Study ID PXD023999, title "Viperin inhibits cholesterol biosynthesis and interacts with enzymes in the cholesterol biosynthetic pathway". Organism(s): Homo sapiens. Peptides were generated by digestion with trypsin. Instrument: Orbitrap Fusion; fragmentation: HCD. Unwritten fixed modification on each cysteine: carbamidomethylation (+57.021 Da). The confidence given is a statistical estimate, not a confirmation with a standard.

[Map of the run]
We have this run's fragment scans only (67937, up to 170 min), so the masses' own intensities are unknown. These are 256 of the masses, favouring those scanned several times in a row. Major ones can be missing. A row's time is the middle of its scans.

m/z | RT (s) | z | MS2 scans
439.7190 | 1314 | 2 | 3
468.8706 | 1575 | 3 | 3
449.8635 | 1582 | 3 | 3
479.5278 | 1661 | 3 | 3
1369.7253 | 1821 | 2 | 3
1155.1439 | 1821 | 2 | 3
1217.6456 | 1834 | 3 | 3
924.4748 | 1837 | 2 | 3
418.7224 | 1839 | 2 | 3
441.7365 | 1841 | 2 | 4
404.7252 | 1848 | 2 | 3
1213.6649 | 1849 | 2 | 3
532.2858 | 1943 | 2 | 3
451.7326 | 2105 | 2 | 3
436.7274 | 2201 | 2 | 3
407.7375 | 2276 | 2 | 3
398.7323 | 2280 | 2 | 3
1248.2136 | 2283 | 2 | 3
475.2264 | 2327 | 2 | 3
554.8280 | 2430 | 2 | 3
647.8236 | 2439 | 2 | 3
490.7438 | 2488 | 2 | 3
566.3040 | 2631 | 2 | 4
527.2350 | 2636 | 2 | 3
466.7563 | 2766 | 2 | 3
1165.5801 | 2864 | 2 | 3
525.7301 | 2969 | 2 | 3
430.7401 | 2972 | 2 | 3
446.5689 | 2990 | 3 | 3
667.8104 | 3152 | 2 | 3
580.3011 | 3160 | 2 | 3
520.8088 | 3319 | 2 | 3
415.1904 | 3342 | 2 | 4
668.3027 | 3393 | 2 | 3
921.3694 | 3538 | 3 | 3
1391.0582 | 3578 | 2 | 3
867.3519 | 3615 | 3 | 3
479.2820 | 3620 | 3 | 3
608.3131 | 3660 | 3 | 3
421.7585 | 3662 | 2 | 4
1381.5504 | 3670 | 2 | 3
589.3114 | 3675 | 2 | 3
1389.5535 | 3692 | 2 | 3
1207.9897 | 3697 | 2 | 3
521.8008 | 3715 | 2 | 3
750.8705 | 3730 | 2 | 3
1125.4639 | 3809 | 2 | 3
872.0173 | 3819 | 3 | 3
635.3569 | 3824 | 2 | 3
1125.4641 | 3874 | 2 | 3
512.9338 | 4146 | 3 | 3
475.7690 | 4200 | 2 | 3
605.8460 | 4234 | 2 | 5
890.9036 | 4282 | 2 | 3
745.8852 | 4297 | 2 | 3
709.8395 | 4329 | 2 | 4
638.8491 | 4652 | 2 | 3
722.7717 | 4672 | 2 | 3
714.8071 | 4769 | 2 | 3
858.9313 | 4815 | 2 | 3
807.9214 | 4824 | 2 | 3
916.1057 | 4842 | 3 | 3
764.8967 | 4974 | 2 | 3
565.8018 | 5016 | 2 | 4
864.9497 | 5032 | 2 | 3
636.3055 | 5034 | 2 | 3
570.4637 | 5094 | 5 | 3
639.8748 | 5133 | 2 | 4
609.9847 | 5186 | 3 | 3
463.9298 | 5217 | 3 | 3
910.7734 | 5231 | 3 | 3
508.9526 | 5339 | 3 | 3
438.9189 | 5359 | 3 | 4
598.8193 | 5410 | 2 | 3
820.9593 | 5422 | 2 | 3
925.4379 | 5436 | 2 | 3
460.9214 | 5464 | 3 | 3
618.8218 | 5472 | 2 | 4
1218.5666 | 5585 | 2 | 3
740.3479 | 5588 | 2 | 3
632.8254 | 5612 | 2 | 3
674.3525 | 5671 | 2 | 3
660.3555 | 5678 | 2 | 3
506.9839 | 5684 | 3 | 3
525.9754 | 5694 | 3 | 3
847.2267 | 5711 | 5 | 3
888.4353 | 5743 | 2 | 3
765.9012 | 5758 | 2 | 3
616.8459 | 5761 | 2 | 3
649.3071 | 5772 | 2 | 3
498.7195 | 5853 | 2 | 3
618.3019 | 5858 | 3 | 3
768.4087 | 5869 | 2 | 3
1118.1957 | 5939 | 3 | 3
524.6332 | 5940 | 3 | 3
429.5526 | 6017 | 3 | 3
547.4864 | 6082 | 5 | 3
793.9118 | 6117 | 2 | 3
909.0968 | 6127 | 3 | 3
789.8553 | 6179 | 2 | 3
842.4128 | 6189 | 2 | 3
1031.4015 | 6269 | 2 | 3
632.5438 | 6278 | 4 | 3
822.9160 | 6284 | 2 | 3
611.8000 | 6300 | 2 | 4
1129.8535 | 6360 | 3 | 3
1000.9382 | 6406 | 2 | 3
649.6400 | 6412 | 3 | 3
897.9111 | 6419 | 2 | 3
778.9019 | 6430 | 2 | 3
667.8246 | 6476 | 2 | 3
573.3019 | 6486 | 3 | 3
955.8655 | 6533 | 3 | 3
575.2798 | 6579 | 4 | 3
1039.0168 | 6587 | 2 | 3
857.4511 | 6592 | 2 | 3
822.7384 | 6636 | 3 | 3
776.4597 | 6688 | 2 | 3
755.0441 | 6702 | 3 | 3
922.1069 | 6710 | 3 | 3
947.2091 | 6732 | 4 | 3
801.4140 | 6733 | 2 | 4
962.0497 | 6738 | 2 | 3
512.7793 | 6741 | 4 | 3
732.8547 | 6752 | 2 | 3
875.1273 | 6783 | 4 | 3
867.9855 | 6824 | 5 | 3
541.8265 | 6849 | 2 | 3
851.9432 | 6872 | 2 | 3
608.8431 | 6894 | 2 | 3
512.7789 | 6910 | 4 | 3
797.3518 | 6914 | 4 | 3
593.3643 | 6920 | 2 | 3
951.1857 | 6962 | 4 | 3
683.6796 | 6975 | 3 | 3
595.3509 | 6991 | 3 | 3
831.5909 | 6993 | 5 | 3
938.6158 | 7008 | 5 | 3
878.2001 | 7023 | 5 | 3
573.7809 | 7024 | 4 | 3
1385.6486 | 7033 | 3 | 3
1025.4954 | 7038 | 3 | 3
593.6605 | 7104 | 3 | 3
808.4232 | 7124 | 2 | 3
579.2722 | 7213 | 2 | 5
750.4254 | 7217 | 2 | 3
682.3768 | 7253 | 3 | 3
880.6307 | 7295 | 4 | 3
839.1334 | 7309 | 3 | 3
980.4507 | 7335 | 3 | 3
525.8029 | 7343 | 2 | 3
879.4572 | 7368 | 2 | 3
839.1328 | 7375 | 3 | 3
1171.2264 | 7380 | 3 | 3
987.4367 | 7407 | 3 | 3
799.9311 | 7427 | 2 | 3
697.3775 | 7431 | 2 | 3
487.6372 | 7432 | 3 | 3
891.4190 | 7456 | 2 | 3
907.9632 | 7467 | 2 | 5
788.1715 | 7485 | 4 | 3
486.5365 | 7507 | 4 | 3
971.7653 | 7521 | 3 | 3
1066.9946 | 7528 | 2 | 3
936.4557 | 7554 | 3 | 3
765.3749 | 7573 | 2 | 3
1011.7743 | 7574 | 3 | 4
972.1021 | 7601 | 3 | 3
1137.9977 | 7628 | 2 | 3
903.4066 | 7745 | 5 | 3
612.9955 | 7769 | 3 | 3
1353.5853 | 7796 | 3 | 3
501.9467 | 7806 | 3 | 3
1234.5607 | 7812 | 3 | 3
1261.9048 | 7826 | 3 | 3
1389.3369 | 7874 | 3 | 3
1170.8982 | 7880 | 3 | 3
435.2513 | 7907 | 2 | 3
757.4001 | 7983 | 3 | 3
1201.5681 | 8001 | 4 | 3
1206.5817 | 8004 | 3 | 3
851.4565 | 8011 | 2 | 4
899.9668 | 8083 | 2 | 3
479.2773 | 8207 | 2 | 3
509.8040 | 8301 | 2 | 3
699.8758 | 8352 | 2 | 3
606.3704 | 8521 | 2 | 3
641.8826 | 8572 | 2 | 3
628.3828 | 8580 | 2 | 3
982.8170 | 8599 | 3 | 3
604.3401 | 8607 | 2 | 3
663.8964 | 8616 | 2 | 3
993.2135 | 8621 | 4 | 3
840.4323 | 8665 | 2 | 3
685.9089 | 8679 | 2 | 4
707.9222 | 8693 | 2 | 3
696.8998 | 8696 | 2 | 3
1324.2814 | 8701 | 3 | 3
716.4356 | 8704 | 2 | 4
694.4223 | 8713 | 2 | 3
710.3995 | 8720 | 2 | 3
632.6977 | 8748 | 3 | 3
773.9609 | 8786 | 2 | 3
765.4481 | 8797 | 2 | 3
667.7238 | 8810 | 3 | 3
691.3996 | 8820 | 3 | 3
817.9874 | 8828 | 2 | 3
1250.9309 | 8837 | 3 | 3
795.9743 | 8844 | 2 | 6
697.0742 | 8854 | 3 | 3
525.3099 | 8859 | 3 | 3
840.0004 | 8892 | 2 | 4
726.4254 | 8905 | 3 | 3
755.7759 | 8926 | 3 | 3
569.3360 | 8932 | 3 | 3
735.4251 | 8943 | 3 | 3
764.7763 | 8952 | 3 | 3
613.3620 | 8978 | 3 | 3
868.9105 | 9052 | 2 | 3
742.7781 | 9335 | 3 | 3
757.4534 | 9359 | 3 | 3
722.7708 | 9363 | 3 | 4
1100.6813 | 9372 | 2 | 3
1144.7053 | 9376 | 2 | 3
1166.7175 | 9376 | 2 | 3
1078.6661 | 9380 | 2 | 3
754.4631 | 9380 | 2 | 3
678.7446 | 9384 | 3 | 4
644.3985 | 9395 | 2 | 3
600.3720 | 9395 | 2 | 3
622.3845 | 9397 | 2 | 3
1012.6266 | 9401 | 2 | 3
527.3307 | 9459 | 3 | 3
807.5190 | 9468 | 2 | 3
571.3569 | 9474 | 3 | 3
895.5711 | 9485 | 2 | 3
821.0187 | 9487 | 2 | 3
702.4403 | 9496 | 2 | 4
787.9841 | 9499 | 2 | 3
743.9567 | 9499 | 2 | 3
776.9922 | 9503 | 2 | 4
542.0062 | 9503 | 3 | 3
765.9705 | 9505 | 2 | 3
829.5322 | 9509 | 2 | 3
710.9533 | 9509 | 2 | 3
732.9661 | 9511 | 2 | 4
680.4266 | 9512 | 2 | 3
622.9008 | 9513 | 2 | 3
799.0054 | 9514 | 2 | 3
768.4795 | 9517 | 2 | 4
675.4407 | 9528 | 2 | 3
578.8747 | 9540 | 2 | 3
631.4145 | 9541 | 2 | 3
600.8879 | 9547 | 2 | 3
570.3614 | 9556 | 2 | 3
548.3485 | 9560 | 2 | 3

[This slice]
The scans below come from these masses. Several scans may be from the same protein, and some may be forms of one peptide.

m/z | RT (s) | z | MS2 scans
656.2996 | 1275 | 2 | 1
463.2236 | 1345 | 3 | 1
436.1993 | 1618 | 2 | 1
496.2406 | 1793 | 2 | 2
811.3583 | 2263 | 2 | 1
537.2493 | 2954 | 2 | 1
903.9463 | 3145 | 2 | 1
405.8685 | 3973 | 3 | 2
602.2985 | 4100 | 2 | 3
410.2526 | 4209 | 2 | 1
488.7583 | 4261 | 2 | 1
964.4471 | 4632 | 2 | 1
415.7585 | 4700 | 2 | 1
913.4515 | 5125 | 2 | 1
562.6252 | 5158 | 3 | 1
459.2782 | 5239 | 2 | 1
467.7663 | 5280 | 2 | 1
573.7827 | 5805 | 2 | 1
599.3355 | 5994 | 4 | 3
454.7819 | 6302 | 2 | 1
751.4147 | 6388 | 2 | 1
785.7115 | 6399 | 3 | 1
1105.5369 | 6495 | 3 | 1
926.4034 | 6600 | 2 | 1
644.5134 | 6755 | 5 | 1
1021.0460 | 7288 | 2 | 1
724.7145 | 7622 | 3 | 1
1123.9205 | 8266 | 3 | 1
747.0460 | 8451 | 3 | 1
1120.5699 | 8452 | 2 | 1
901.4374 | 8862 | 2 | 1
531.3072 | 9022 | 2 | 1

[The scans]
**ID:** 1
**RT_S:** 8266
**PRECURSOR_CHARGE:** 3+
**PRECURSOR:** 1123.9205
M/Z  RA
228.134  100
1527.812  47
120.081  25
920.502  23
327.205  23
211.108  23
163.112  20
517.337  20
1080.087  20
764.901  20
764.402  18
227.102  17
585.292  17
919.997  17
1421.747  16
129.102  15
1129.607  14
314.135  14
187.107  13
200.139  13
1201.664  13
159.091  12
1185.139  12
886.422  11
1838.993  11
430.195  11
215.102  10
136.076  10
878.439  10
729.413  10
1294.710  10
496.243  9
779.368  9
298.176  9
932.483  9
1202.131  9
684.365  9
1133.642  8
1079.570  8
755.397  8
Proposed peptide: VQVSDPESTVAVAFTPTIPHCSMATLIGLSIK
Posterior probability: 60%
Peaks accounted for:
Imm-F: 120.081
y1-H2O: 129.102
int. VS: 187.107
a2: 200.139
b2-NH3: 211.108
int. PE: 227.102
b2: 228.134
int. PES: 314.135
b3: 327.205
int. QVSD: 430.195
y5: 517.337
int. PESTVA: 585.292
y14-H2O^2: 755.397
y14^2: 764.402
y14^2 isotope: 764.901
y17^2: 919.997
y17^2 isotope: 920.502
y20^2: 1079.570
y11: 1133.642
y14: 1527.812
y17: 1838.993

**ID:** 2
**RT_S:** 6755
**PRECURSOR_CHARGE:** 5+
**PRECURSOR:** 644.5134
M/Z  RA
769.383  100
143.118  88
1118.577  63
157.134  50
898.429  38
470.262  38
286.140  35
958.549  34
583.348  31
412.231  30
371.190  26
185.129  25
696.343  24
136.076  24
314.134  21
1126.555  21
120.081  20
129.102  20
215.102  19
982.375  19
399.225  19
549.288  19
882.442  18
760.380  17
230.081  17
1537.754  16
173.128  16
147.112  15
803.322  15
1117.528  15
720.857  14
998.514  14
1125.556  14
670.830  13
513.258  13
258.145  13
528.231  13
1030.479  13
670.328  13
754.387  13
Proposed peptide: AIVDALPPPCESACTVPTDVDKWFHHQK
Posterior probability: 90%
Peaks accounted for:
Imm-F: 120.081
y1-H2O: 129.102
y1: 147.112
a2: 157.134
b2: 185.129
int. VD: 215.102
y2-NH3: 258.145
int. VDA: 286.140
int. PTD: 314.134
b4: 399.225
y3: 412.231
b5: 470.262
y12^3: 513.258
int. PTDVD: 528.231
y4: 549.288
b6: 583.348
y10^2: 670.328
y10^2 isotope: 670.830
y11^2: 720.857
y12-H2O^2: 760.380
y12^2: 769.383
y6: 882.442
y8: 1125.556
y12: 1537.754

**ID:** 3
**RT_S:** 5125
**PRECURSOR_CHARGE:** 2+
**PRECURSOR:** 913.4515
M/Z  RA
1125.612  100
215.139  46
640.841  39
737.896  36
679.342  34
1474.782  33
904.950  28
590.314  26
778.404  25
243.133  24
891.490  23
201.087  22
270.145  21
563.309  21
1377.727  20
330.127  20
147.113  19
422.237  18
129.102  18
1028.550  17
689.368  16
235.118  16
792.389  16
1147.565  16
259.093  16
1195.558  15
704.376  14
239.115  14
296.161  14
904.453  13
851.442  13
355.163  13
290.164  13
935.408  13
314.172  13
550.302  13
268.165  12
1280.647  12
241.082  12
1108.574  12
Proposed peptide: ELAEEEPHLVEQFQK
Posterior probability: 99%
Peaks accounted for:
y1-H2O: 129.102
y1: 147.113
int. AE: 201.087
a2: 215.139
int. PH: 235.118
int. EE-H2O: 241.082
b2: 243.133
int. EE: 259.093
b3-H2O: 296.161
b3: 314.172
int. AEE: 330.127
y3: 422.237
y4: 550.302
y9^2: 563.309
y5: 679.342
int. PHLVEQ: 704.376
y6: 778.404
y13^2: 792.389
y7: 891.490
p-H2O^2: 904.453
p-NH3^2: 904.950
b8: 935.408
y8: 1028.550
y9-NH3: 1108.574
y9: 1125.612
b10: 1147.565

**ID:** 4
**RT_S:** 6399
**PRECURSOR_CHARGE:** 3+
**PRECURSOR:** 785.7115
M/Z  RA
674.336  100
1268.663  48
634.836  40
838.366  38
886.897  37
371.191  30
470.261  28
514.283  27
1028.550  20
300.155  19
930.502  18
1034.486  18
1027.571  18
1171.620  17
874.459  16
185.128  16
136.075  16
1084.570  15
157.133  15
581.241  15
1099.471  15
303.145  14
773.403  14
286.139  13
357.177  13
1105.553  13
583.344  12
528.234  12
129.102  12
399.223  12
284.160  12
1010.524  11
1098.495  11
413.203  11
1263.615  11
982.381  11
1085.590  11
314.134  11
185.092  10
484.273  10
Compared with scan 2, this peptide measures about 863.42 Da lighter. Shared peaks include that scan's b2, b4, b5 and b6. Shifted by that mass: scan 2's y12 to 674.336 (y6 here).
Proposed peptide: AIVDALPPPCESACTVPTDVDK
Posterior probability: 90%
Peaks accounted for:
y1-H2O: 129.102
a2: 157.133
b2: 185.128
int. VDA: 286.139
int. DAL: 300.155
int. PTD: 314.134
b4: 399.223
int. VPTD: 413.203
b5: 470.261
int. PTDVD: 528.234
int. PPPCE: 581.241
b6: 583.344
y6: 674.336
y7: 773.403
y15^2: 838.366
y8: 874.459
y16^2: 886.897
y9: 1034.486

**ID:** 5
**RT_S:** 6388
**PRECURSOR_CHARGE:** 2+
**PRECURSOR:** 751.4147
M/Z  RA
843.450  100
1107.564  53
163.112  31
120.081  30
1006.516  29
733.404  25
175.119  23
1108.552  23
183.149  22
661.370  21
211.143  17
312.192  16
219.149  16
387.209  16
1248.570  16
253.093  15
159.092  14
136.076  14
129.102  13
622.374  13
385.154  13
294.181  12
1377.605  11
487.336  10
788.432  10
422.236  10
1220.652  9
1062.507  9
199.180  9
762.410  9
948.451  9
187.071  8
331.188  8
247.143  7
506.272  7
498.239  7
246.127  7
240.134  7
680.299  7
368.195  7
Proposed peptide: LAPITYPQGLAMAR
Posterior probability: 90%
Peaks accounted for:
Imm-Y: 136.076
y1: 175.119
int. PIT-H2O: 294.181
int. PIT: 312.192
int. LAMA: 387.209
y8: 843.450
y9: 1006.516
y10: 1107.564
y11: 1220.652

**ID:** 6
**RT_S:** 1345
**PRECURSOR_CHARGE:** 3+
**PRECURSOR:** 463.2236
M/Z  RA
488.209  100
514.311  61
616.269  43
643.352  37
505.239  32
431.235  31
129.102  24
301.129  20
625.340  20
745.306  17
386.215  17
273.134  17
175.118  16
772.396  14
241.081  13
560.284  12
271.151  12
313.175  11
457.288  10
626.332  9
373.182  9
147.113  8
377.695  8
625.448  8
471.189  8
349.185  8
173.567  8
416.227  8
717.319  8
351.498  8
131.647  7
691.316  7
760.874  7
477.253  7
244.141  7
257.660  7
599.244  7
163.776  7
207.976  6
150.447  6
Proposed peptide: RSEDQEEGGRPK
Posterior probability: 99%
Peaks accounted for:
y1-H2O: 129.102
y1: 147.113
b2: 244.141
y5^2: 257.660
int. GGR: 271.151
y6-H2O^2: 313.175
b3: 373.182
y7-H2O^2: 377.695
y4: 457.288
b4-NH3: 471.189
b4: 488.209
y5: 514.311
b5-NH3: 599.244
b5: 616.269
y6-H2O: 625.340
y6-NH3: 626.332
y6: 643.352
a6: 717.319
b6: 745.306
y7: 772.396

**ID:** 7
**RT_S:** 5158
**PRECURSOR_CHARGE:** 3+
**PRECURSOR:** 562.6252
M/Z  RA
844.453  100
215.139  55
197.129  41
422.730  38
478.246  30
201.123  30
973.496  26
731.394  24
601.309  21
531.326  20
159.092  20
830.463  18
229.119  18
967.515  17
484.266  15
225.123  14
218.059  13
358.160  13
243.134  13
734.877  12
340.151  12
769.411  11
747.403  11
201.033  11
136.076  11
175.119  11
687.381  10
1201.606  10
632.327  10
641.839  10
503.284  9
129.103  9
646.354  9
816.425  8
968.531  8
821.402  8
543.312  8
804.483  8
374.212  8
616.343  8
Proposed peptide: EIEIDIEPTDKVER
Posterior probability: 99%
Peaks accounted for:
y1: 175.119
int. ID-CO: 201.123
a2: 215.139
b2-H2O: 225.123
int. ID: 229.119
b2: 243.134
int. EID-H2O: 340.151
int. EID: 358.160
y7^2: 422.730
y8-H2O^2: 478.246
y4: 531.326
y10^2: 601.309
y5: 646.354
y6: 747.403
y7: 844.453
y8: 973.496
y10: 1201.606

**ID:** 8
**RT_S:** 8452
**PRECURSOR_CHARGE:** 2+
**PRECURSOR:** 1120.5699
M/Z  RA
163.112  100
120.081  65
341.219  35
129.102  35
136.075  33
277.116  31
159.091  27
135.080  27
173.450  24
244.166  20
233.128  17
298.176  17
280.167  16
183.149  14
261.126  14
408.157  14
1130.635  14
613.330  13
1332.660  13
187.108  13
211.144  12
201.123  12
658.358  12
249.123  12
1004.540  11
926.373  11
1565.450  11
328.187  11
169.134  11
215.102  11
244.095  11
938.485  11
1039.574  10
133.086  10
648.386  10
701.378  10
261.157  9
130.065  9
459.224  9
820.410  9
Proposed peptide: FEMVLDLMQQLQDLGHPPK as its M+1 isotope
Posterior probability: 85%
Peaks accounted for:
Imm-F: 120.081
y1-H2O: 129.102
y2: 244.166
a2: 249.123
b2: 277.116
int. VLD: 328.187
y3: 341.219
b3: 408.157
int. MVLD: 459.224
y6: 648.386
y9: 1004.540

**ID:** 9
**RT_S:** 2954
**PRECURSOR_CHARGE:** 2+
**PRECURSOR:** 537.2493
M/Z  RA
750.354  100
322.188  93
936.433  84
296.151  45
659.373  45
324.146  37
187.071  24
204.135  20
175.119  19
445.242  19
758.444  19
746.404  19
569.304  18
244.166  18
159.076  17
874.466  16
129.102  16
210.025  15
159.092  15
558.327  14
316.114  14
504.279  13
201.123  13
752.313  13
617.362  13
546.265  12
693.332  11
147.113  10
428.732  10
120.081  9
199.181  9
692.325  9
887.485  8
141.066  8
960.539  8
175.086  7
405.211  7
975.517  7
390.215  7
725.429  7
Proposed peptide: HWGGQADFR
Posterior probability: 99%
Peaks accounted for:
Imm-F: 120.081
int. AD-CO: 159.076
Imm-W: 159.092
y1: 175.119
int. AD: 187.071
a2: 296.151
y2: 322.188
b2: 324.146
y6: 693.332
y7: 750.354
b7: 752.313
y8: 936.433

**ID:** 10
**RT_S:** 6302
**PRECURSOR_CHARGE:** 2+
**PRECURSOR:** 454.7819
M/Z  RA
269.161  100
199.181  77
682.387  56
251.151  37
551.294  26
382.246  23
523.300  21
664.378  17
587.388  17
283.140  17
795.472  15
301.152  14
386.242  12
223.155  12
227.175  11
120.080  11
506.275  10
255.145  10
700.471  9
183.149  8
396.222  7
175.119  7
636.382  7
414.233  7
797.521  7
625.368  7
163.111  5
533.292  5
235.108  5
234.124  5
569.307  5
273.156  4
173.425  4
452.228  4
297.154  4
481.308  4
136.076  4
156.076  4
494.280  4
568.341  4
Proposed peptide: ILGGSVLHL
Posterior probability: 99%
Peaks accounted for:
a2: 199.181
b2: 227.175
y2-H2O: 251.151
y2: 269.161
int. GGSV: 301.152
y3: 382.246
y4: 481.308
y5: 568.341
y6: 625.368
y7-H2O: 664.378
y7: 682.387
y8: 795.472

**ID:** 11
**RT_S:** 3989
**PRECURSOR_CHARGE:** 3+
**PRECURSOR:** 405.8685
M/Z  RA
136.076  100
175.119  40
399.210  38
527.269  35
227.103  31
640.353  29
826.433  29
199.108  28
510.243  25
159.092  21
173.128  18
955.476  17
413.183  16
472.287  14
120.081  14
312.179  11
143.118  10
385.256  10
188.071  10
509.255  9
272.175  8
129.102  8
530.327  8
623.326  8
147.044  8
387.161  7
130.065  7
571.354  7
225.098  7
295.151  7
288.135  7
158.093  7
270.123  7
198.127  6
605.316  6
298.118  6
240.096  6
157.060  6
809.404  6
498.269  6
Proposed peptide: YPEWLQSHR
Posterior probability: 99%
Peaks accounted for:
Imm-Y: 136.076
y1-NH3: 158.093
Imm-W: 159.092
y1: 175.119
int. PE-CO: 199.108
int. SH: 225.098
int. PE: 227.103
y2-NH3: 295.151
y2: 312.179
y3: 399.210
int. PEW: 413.183
y4-H2O: 509.255
y4-NH3: 510.243
y4: 527.269
y5-NH3: 623.326
y5: 640.353
y6-NH3: 809.404
y6: 826.433
y7: 955.476

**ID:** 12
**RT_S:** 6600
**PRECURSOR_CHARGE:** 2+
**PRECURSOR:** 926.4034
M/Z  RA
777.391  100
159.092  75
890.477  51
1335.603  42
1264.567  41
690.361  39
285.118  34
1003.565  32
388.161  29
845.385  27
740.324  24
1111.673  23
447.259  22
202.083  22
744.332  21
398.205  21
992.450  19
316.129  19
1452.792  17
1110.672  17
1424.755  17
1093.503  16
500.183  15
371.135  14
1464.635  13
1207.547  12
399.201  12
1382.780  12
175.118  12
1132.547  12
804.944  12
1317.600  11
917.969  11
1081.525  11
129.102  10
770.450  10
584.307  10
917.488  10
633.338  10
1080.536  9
Proposed peptide: SNWEAGNTFTCSVLHE
Posterior probability: 99%
Peaks accounted for:
Imm-W: 159.092
b2: 202.083
y2: 285.118
int. WE: 316.129
b3-NH3: 371.135
b3: 388.161
y3: 398.205
b4-NH3: 500.183
y5: 584.307
y6: 744.332
y7: 845.385
y8: 992.450
y9: 1093.503
y10: 1207.547
y11: 1264.567
y12-H2O: 1317.600
y12: 1335.603
y13: 1464.635

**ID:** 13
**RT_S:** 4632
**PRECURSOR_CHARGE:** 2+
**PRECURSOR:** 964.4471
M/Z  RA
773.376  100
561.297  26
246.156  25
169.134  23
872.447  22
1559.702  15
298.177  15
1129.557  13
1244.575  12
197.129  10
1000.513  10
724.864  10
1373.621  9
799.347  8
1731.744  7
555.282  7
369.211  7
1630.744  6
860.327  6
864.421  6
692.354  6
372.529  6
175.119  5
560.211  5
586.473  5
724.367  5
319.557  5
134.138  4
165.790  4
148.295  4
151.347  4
Proposed peptide: PVTAGEEDEQVPDSIDAR
Posterior probability: 99%
Peaks accounted for:
a2: 169.134
y1: 175.119
b2: 197.129
y2: 246.156
b3: 298.177
b4: 369.211
b6: 555.282
y5: 561.297
y7: 773.376
b8: 799.347
y8: 872.447
y9: 1000.513
y10: 1129.557
y11: 1244.575
y12: 1373.621
y14: 1559.702
y15: 1630.744
y16: 1731.744

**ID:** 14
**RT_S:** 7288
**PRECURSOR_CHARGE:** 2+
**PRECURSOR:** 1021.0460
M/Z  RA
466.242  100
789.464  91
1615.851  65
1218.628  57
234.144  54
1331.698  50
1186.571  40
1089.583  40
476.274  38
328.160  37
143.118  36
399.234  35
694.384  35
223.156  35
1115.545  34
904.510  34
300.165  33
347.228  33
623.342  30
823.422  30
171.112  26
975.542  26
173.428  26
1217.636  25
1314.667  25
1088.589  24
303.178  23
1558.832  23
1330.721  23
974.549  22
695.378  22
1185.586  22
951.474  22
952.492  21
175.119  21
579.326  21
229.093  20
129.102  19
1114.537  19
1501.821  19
Proposed peptide: VGGGGVGGGLLENANPLIYQR
Posterior probability: 99%
Peaks accounted for:
a2: 129.102
y1: 175.119
int. GGGG: 229.093
a5: 300.165
y2: 303.178
b5: 328.160
y3: 466.242
y4: 579.326
y6: 789.464
y8: 974.549
y9: 1088.589
y10: 1217.636
y11: 1330.721
b18-NH3: 1558.832
Another precursor seems to contribute: GIVDQSQQAYQEAFEISK (2+), giving b2 171.112, y2 234.144, y3 347.228, y4 476.274, y5 623.342, y7 823.422, y9 1114.537, y10 1185.586

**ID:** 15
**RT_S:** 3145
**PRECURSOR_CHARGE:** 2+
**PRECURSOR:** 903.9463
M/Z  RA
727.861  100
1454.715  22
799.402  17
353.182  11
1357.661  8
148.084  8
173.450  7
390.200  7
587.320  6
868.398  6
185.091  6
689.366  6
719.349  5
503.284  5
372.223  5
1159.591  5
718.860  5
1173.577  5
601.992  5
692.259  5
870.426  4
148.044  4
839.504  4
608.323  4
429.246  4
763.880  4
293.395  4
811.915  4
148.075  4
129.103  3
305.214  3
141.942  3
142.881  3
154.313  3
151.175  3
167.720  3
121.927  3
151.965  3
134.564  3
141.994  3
Proposed peptide: PSPAPPSTTTAPDASGPQK
Posterior probability: 99%
Peaks accounted for:
y1-H2O: 129.103
b2: 185.091
b4: 353.182
y3: 372.223
y4: 429.246
y6: 587.320
y15-H2O^2: 718.860
y15-NH3^2: 719.349
y15^2: 727.861
y8: 799.402
y17^2: 811.915
y9: 870.426
y12: 1173.577
y14: 1357.661
y15: 1454.715

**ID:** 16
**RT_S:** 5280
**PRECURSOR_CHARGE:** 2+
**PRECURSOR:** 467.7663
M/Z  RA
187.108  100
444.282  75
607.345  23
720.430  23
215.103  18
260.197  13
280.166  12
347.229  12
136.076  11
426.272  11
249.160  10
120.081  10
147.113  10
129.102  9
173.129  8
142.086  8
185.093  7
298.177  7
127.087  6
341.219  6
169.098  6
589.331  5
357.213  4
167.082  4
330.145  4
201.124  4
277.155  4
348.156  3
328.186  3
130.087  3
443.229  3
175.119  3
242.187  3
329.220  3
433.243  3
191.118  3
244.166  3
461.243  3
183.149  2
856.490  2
Proposed peptide: DVLYPSLK
Posterior probability: 99%
Peaks accounted for:
y1-H2O: 129.102
y1-NH3: 130.087
Imm-Y: 136.076
y1: 147.113
int. PS-H2O: 167.082
int. SL-CO: 173.129
int. PS: 185.093
a2: 187.108
int. SL: 201.124
b2: 215.103
y2-H2O: 242.187
int. LY-CO: 249.160
y2: 260.197
int. LY: 277.155
int. PSL-H2O: 280.166
int. PSL: 298.177
b3: 328.186
y3-H2O: 329.220
int. YPS-H2O: 330.145
y3: 347.229
int. YPS: 348.156
y4-H2O: 426.272
y4: 444.282
int. LYPS: 461.243
y5-H2O: 589.331
y5: 607.345
y6: 720.430

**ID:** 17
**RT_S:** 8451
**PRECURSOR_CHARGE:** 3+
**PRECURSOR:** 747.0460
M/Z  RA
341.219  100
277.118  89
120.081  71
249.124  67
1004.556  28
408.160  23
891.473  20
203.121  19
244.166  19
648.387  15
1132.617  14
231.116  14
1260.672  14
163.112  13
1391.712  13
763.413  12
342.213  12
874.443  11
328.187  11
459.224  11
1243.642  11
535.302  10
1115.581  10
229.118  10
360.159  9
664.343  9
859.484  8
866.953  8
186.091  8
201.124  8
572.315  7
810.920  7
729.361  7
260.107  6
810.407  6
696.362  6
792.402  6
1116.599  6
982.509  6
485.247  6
Proposed peptide: FEMVLDLMQQLQDLGHPPK
Posterior probability: 99%
Peaks accounted for:
Imm-F: 120.081
int. LD-CO: 201.124
int. MV-CO: 203.121
int. LD: 229.118
int. MV: 231.116
y2: 244.166
a2: 249.124
int. MQ: 260.107
b2: 277.118
int. VLD: 328.187
y3: 341.219
int. EMV: 360.159
b3: 408.160
y5: 535.302
y6: 648.387
y12^2: 696.362
y7: 763.413
y14^2: 810.407
y15^2: 866.953
y8-NH3: 874.443
y8: 891.473
y9: 1004.556
y10-NH3: 1115.581
y10: 1132.617
y11-NH3: 1243.642
y11: 1260.672
y12: 1391.712

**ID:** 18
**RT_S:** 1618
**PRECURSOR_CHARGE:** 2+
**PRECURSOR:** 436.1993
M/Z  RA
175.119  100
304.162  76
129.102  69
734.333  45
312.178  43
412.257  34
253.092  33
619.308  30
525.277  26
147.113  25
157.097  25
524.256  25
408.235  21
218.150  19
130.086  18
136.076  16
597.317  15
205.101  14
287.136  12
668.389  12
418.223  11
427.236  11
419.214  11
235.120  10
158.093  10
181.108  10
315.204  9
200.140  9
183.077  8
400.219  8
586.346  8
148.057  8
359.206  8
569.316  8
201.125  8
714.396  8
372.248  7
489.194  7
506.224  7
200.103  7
Proposed peptide: HDISDER
Posterior probability: 99%
Peaks accounted for:
y1-NH3: 158.093
y1: 175.119
b2: 253.092
y2-NH3: 287.136
y2: 304.162
y4-NH3: 489.194
y4: 506.224
y5: 619.308
y6: 734.333

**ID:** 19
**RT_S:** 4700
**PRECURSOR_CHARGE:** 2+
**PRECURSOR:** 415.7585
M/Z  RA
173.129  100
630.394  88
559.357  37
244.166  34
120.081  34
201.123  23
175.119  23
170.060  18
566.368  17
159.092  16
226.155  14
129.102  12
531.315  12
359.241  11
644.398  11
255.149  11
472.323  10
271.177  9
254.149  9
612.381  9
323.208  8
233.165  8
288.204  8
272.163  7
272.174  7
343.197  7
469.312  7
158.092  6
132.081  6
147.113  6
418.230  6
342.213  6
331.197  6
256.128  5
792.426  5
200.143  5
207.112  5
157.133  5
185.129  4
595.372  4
Proposed peptide: SLASLALR
Posterior probability: 99%
Peaks accounted for:
int. LA-CO: 157.133
y1-NH3: 158.092
a2: 173.129
y1: 175.119
int. LA: 185.129
b2: 201.123
a3: 244.166
b3-H2O: 254.149
y2-NH3: 271.177
b3: 272.163
y2: 288.204
y3-NH3: 342.213
int. ASLA: 343.197
y3: 359.241
y4: 472.323
y5: 559.357
y6-H2O: 612.381
y6: 630.394

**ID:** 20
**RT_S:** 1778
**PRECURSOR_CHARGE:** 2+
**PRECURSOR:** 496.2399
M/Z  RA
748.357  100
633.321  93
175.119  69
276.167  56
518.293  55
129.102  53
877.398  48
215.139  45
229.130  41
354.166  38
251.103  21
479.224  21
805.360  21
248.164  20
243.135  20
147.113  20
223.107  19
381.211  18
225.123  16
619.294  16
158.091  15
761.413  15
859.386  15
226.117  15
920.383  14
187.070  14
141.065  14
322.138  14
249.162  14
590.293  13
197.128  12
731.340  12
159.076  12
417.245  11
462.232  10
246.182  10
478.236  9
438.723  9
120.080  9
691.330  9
Proposed peptide: DDKDTIER
Posterior probability: 99%
Peaks accounted for:
y1-NH3: 158.091
y1: 175.119
y6^2: 381.211
y3: 417.245
y7^2: 438.723
y4: 518.293
y5: 633.321
y6: 761.413

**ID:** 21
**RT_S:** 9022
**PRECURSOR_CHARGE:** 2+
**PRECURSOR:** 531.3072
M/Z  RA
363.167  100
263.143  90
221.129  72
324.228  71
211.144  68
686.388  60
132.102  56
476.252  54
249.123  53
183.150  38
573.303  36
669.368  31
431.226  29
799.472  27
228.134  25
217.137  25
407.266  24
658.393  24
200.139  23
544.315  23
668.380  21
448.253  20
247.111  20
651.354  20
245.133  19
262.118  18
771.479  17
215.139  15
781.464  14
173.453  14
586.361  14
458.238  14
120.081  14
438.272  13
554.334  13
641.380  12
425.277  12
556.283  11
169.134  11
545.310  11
Proposed peptide: TFNLPLLML
Posterior probability: 99%
Peaks accounted for:
Imm-F: 120.081
y1: 132.102
int. LP-CO: 183.150
int. NL-CO: 200.139
int. LP: 211.144
a2: 221.129
int. NL: 228.134
y2-H2O: 245.133
b2: 249.123
int. FN: 262.118
y2: 263.143
int. LPL: 324.228
b3: 363.167
int. NLPL: 438.272
a4: 448.253
b4-H2O: 458.238
b4: 476.252
a5: 545.310
b5-NH3: 556.283
b5: 573.303
y5: 586.361
a6: 658.393
b6-H2O: 668.380
b6-NH3: 669.368
b6: 686.388
a7: 771.479
b7-H2O: 781.464
b7: 799.472

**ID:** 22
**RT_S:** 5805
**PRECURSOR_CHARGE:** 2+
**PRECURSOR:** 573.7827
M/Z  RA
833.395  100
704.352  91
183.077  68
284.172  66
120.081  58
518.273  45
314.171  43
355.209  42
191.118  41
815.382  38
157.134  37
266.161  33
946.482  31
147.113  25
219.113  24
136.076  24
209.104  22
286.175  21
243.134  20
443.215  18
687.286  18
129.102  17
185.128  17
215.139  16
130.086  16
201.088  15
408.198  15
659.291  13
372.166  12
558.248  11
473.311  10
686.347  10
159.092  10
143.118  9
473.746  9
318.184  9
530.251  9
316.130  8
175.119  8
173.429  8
Proposed peptide: (+42.01)-SALEWYAHK
Posterior probability: 99%
Peaks accounted for:
y1-H2O: 129.102
y1-NH3: 130.086
Imm-Y: 136.076
y1: 147.113
int. AL-CO: 157.134
Imm-W: 159.092
b2-H2O: 183.077
int. AL: 185.128
b2: 201.088
int. AH: 209.104
int. LE-CO: 215.139
int. LE: 243.134
y2-H2O: 266.161
y2: 284.172
a3: 286.175
b3: 314.171
int. EW: 316.130
y3: 355.209
int. YAH: 372.166
y6-H2O^2: 408.198
b4: 443.215
y7^2: 473.746
y4: 518.273
int. WYAH: 558.248
y5: 704.352
y6-H2O: 815.382
y6: 833.395
y7: 946.482

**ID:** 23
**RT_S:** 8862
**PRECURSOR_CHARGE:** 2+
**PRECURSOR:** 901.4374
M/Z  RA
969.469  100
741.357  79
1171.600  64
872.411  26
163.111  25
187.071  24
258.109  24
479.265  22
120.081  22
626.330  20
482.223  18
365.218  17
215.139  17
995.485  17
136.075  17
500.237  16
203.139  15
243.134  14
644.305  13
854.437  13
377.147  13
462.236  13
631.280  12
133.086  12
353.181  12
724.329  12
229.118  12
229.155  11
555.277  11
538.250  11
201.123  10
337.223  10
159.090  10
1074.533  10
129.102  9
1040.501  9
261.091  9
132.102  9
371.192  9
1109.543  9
Proposed peptide: ELAGEMPPGLNFDLDAL
Posterior probability: 99%
Peaks accounted for:
Imm-F: 120.081
y1: 132.102
y2: 203.139
a2: 215.139
b2: 243.134
int. AGE: 258.109
b4-H2O: 353.181
int. PPGL: 365.218
b4: 371.192
int. NFD: 377.147
b5-H2O: 482.223
b5: 500.237
int. PPGLNF: 626.330
b6: 631.280
int. PGLNFD: 644.305
b10: 995.485
y11: 1171.600

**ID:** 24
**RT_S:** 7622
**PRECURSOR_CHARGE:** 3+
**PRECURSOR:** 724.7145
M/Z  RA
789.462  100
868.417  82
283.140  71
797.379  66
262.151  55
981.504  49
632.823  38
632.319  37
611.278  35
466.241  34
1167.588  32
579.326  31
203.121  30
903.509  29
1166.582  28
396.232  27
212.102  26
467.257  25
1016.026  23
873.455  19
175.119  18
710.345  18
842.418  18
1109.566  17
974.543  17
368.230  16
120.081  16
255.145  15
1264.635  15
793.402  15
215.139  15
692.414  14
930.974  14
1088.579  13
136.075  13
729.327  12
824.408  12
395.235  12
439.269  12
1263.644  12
Compared with scan 14, this peptide measures about 131.04 Da heavier. Shared peaks include that scan's y1, y3, y4, y6, y8 and y9.
Proposed peptide: MVGGGGVGGGLLENANPLIYQR
Posterior probability: 90%
Peaks accounted for:
Imm-Y: 136.075
y1: 175.119
a2: 203.121
int. ANP: 283.140
y6^2: 395.235
y3: 466.241
y4: 579.326
y5: 692.414
y6: 789.462
b11-H2O: 824.408
b11: 842.418
y7: 903.509
y8: 974.543
y9: 1088.579

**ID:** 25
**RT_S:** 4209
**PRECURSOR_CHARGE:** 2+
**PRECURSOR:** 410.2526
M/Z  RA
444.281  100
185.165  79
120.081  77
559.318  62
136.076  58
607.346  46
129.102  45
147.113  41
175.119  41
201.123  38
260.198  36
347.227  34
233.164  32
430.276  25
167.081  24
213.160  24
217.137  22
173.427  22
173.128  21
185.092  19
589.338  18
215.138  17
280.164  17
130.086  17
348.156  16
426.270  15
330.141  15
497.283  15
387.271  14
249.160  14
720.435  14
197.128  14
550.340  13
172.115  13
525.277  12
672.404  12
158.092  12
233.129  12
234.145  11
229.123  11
Against scan 16, this peptide measures about 115.03 Da lighter. The peaks in common include that scan's y1, y2, y3, y4, y5 and y6. Shifted by that mass: that scan's b3 to 213.160 (b2 here).
Proposed peptide: VLYPSLK
Posterior probability: 99%
Peaks accounted for:
y1-H2O: 129.102
y1-NH3: 130.086
Imm-Y: 136.076
y1: 147.113
int. PS-H2O: 167.081
int. SL-CO: 173.128
int. PS: 185.092
a2: 185.165
int. SL: 201.123
b2: 213.160
y2: 260.198
y3: 347.227
int. YPS: 348.156
y4-H2O: 426.270
y4: 444.281
y5-H2O: 589.338
y5: 607.346
y6: 720.435

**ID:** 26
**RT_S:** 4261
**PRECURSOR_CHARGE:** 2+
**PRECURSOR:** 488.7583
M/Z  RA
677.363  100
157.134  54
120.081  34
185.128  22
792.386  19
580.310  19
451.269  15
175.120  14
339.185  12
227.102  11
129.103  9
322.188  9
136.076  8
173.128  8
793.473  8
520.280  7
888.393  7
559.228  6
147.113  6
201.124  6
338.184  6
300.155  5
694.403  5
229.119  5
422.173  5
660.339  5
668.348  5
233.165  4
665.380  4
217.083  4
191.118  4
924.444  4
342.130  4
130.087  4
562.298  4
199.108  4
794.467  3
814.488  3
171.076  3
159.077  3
Proposed peptide: ALDPEIYR
Posterior probability: 99%
Peaks accounted for:
Imm-Y: 136.076
a2: 157.134
y1: 175.120
b2: 185.128
int. PE-CO: 199.108
int. LD-CO: 201.124
int. PE: 227.102
int. LD: 229.119
b3: 300.155
y2: 338.184
y5^2: 339.185
int. DPE: 342.130
y3: 451.269
y4-H2O: 562.298
y4: 580.310
y5-NH3: 660.339
y5: 677.363
y6: 792.386

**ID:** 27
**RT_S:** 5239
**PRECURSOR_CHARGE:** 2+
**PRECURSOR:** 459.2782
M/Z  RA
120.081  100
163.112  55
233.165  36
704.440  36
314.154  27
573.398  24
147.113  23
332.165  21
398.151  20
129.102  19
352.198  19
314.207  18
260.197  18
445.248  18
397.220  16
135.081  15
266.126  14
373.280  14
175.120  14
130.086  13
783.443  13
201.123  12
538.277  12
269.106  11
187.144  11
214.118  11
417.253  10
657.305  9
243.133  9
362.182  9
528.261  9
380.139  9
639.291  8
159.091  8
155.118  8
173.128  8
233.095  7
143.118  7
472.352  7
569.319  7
Proposed peptide: no reliable match

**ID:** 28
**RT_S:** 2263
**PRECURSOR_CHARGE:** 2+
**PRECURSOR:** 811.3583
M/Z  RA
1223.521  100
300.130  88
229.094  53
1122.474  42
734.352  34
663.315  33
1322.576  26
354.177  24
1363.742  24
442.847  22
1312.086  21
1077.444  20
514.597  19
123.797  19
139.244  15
Proposed peptide: NNAVTGSEDAHTDYK
Posterior probability: 90%
Peaks accounted for:
b2: 229.094
b3: 300.130
y5: 663.315
y6: 734.352
y10: 1122.474
y11: 1223.521
y12: 1322.576

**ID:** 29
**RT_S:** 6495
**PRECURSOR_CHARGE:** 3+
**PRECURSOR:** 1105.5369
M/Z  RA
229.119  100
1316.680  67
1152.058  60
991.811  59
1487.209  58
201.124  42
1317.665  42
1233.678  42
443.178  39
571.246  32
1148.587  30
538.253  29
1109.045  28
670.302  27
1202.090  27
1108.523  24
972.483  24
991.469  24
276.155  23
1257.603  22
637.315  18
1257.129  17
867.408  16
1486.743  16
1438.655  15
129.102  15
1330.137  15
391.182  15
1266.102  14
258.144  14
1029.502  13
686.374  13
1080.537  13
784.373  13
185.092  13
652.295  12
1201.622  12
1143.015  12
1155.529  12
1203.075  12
Proposed peptide: VELPSEEQVSGSQGPSEEKPAPLATEVFDEK as its M+1 isotope
Posterior probability: 85%
Peaks accounted for:
y1-H2O: 129.102
int. PS: 185.092
a2: 201.124
b2: 229.119
y2-H2O: 258.144
y2: 276.155
y3: 391.182
int. PSEE: 443.178
y4: 538.253
y5: 637.315
int. PSEEQV: 670.302
b7: 784.373
y7: 867.408
y18^2: 972.483
y28^3: 991.469
y28^3 isotope: 991.811
y21^2: 1108.523
y10: 1148.587
y22^2: 1152.058
y11-H2O: 1201.622
b25-NH3^2: 1266.102
y12: 1316.680
y25^2: 1330.137

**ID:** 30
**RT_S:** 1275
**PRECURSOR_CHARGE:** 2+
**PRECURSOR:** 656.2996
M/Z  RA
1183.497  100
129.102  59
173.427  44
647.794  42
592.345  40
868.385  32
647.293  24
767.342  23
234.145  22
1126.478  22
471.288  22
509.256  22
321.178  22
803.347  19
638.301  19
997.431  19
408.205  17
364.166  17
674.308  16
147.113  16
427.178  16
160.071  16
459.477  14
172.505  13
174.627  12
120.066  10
Proposed peptide: KGEETEETSSSK
Posterior probability: 99%
Peaks accounted for:
y1-H2O: 129.102
y1: 147.113
y2: 234.145
y3: 321.178
y4: 408.205
b4-NH3: 427.178
y5: 509.256
y6: 638.301
p-H2O^2: 647.293
p-NH3^2: 647.794
b6: 674.308
y7: 767.342
b7: 803.347
y8: 868.385
y9: 997.431
y10: 1126.478
y11: 1183.497

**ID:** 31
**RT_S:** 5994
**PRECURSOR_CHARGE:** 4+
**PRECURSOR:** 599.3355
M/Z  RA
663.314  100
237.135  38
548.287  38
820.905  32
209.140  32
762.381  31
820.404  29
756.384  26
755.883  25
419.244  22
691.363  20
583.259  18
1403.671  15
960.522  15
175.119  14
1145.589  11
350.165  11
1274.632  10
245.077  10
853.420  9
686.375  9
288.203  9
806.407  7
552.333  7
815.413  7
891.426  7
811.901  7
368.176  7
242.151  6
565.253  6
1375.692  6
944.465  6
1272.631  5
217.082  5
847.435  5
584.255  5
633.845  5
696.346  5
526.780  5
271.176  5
Proposed peptide: no reliable match

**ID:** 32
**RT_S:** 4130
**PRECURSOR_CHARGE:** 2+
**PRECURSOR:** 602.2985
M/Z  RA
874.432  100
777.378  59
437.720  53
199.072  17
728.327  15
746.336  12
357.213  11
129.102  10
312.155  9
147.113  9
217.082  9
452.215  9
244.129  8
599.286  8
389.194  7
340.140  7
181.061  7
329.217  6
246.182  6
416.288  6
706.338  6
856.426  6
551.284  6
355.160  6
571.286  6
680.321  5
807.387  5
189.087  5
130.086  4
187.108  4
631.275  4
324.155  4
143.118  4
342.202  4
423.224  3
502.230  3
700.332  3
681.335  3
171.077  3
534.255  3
Proposed peptide: ESLPPEQFEK
Posterior probability: 99%
Peaks accounted for:
y1-H2O: 129.102
y1-NH3: 130.086
y1: 147.113
a2: 189.087
b2-H2O: 199.072
b2: 217.082
b3-H2O: 312.155
int. PPE: 324.155
int. PEQ: 355.160
y6^2: 389.194
y3: 423.224
y7^2: 437.720
int. PPEQ: 452.215
int. PEQF: 502.230
y4-NH3: 534.255
y4: 551.284
int. PPEQF: 599.286
int. PEQFE: 631.275
y5: 680.321
int. PPEQFE: 728.327
y6: 777.378
y7-H2O: 856.426
y7: 874.432

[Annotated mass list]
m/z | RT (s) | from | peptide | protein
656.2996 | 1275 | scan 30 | KGEETEETSSSK | CFDP1
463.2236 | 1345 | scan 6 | RSEDQEEGGRPK | ZNF598
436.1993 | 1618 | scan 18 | HDISDER | RBM5
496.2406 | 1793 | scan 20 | DDKDTIER | RAC3
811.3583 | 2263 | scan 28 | NNAVTGSEDAHTDYK | ALG13
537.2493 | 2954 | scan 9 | HWGGQADFR | BRAT1
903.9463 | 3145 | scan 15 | PSPAPPSTTTAPDASGPQK | PEX19
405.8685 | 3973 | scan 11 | YPEWLQSHR | PEX19
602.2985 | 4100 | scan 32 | ESLPPEQFEK | PEX19
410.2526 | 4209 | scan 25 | VLYPSLK | PEX19
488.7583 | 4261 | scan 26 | ALDPEIYR | ALG13
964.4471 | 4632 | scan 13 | PVTAGEEDEQVPDSIDAR | CIAO2B
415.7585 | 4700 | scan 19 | SLASLALR | MBLAC2
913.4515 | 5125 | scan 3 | ELAEEEPHLVEQFQK | PEX19
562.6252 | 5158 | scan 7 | EIEIDIEPTDKVER | NEDD8
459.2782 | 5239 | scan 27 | unknown | -
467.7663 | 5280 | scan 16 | DVLYPSLK | PEX19
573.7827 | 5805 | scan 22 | (+42.01)-SALEWYAHK | MBLAC2
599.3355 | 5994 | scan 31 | unknown | -
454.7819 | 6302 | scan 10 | ILGGSVLHL | NEDD8
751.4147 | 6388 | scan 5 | LAPITYPQGLAMAR | RAC3
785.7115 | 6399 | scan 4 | AIVDALPPPCESACTVPTDVDK | PPA1
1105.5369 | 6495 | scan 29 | VELPSEEQVSGSQGPSEEKPAPLATEVFDEK as its M+1 isotope | AKAP12
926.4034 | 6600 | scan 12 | SNWEAGNTFTCSVLHE | -
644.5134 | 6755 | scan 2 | AIVDALPPPCESACTVPTDVDKWFHHQK | PPA1
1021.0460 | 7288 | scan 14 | VGGGGVGGGLLENANPLIYQR | CIAO2B
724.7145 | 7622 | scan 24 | MVGGGGVGGGLLENANPLIYQR | CIAO2B
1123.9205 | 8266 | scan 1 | VQVSDPESTVAVAFTPTIPHCSMATLIGLSIK (uncertain) | CIAO2B, if the peptide is right
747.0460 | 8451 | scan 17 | FEMVLDLMQQLQDLGHPPK | PEX19
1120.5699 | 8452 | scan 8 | FEMVLDLMQQLQDLGHPPK as its M+1 isotope | PEX19
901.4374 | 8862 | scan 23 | ELAGEMPPGLNFDLDAL | PEX19
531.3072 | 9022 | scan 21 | TFNLPLLML | HDAC2

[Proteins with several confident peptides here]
- Scans 2 and 4: 2 peptides of Inorganic pyrophosphatase (PPA1, Q15181). These scans cover residues 261-288 of its 289 residues.
- Scans 3, 8, 11, 15, 16, 17, 23, 25 and 32: 8 peptides of Peroxisomal biogenesis factor 19 (PEX19, P40855). These scans cover residues 34-52, 93-107, 186-193, 199-217 and 248-283 of its 299 residues.
- Scans 5 and 20: 2 peptides of Ras-related C3 botulinum toxin substrate 3 (RAC3, P60763). These scans cover residues 121-128 and 134-147 of its 192 residues.
- Scans 7 and 10: 2 peptides of Ubiquitin-like protein NEDD8 (NEDD8, Q15843). These scans cover residues 12-25 and 61-69 of its 81 residues.
- Scans 13, 14 and 24: 3 peptides of Cytosolic iron-sulfur assembly component 2B (CIAO2B, Q9Y3D0). These scans cover residues 1-22 and 27-44 of its 163 residues. Scan 1 may belong here too.
- Scans 19 and 22: 2 peptides of Acyl-coenzyme A thioesterase MBLAC2 (MBLAC2, Q68D91). These scans cover residues 2-10 and 264-271 of its 279 residues.
- Scans 26 and 28: 2 peptides of UDP-N-acetylglucosamine transferase subunit ALG13 (ALG13, Q9NP73). These scans cover residues 397-411 and 459-466 of its 1137 residues.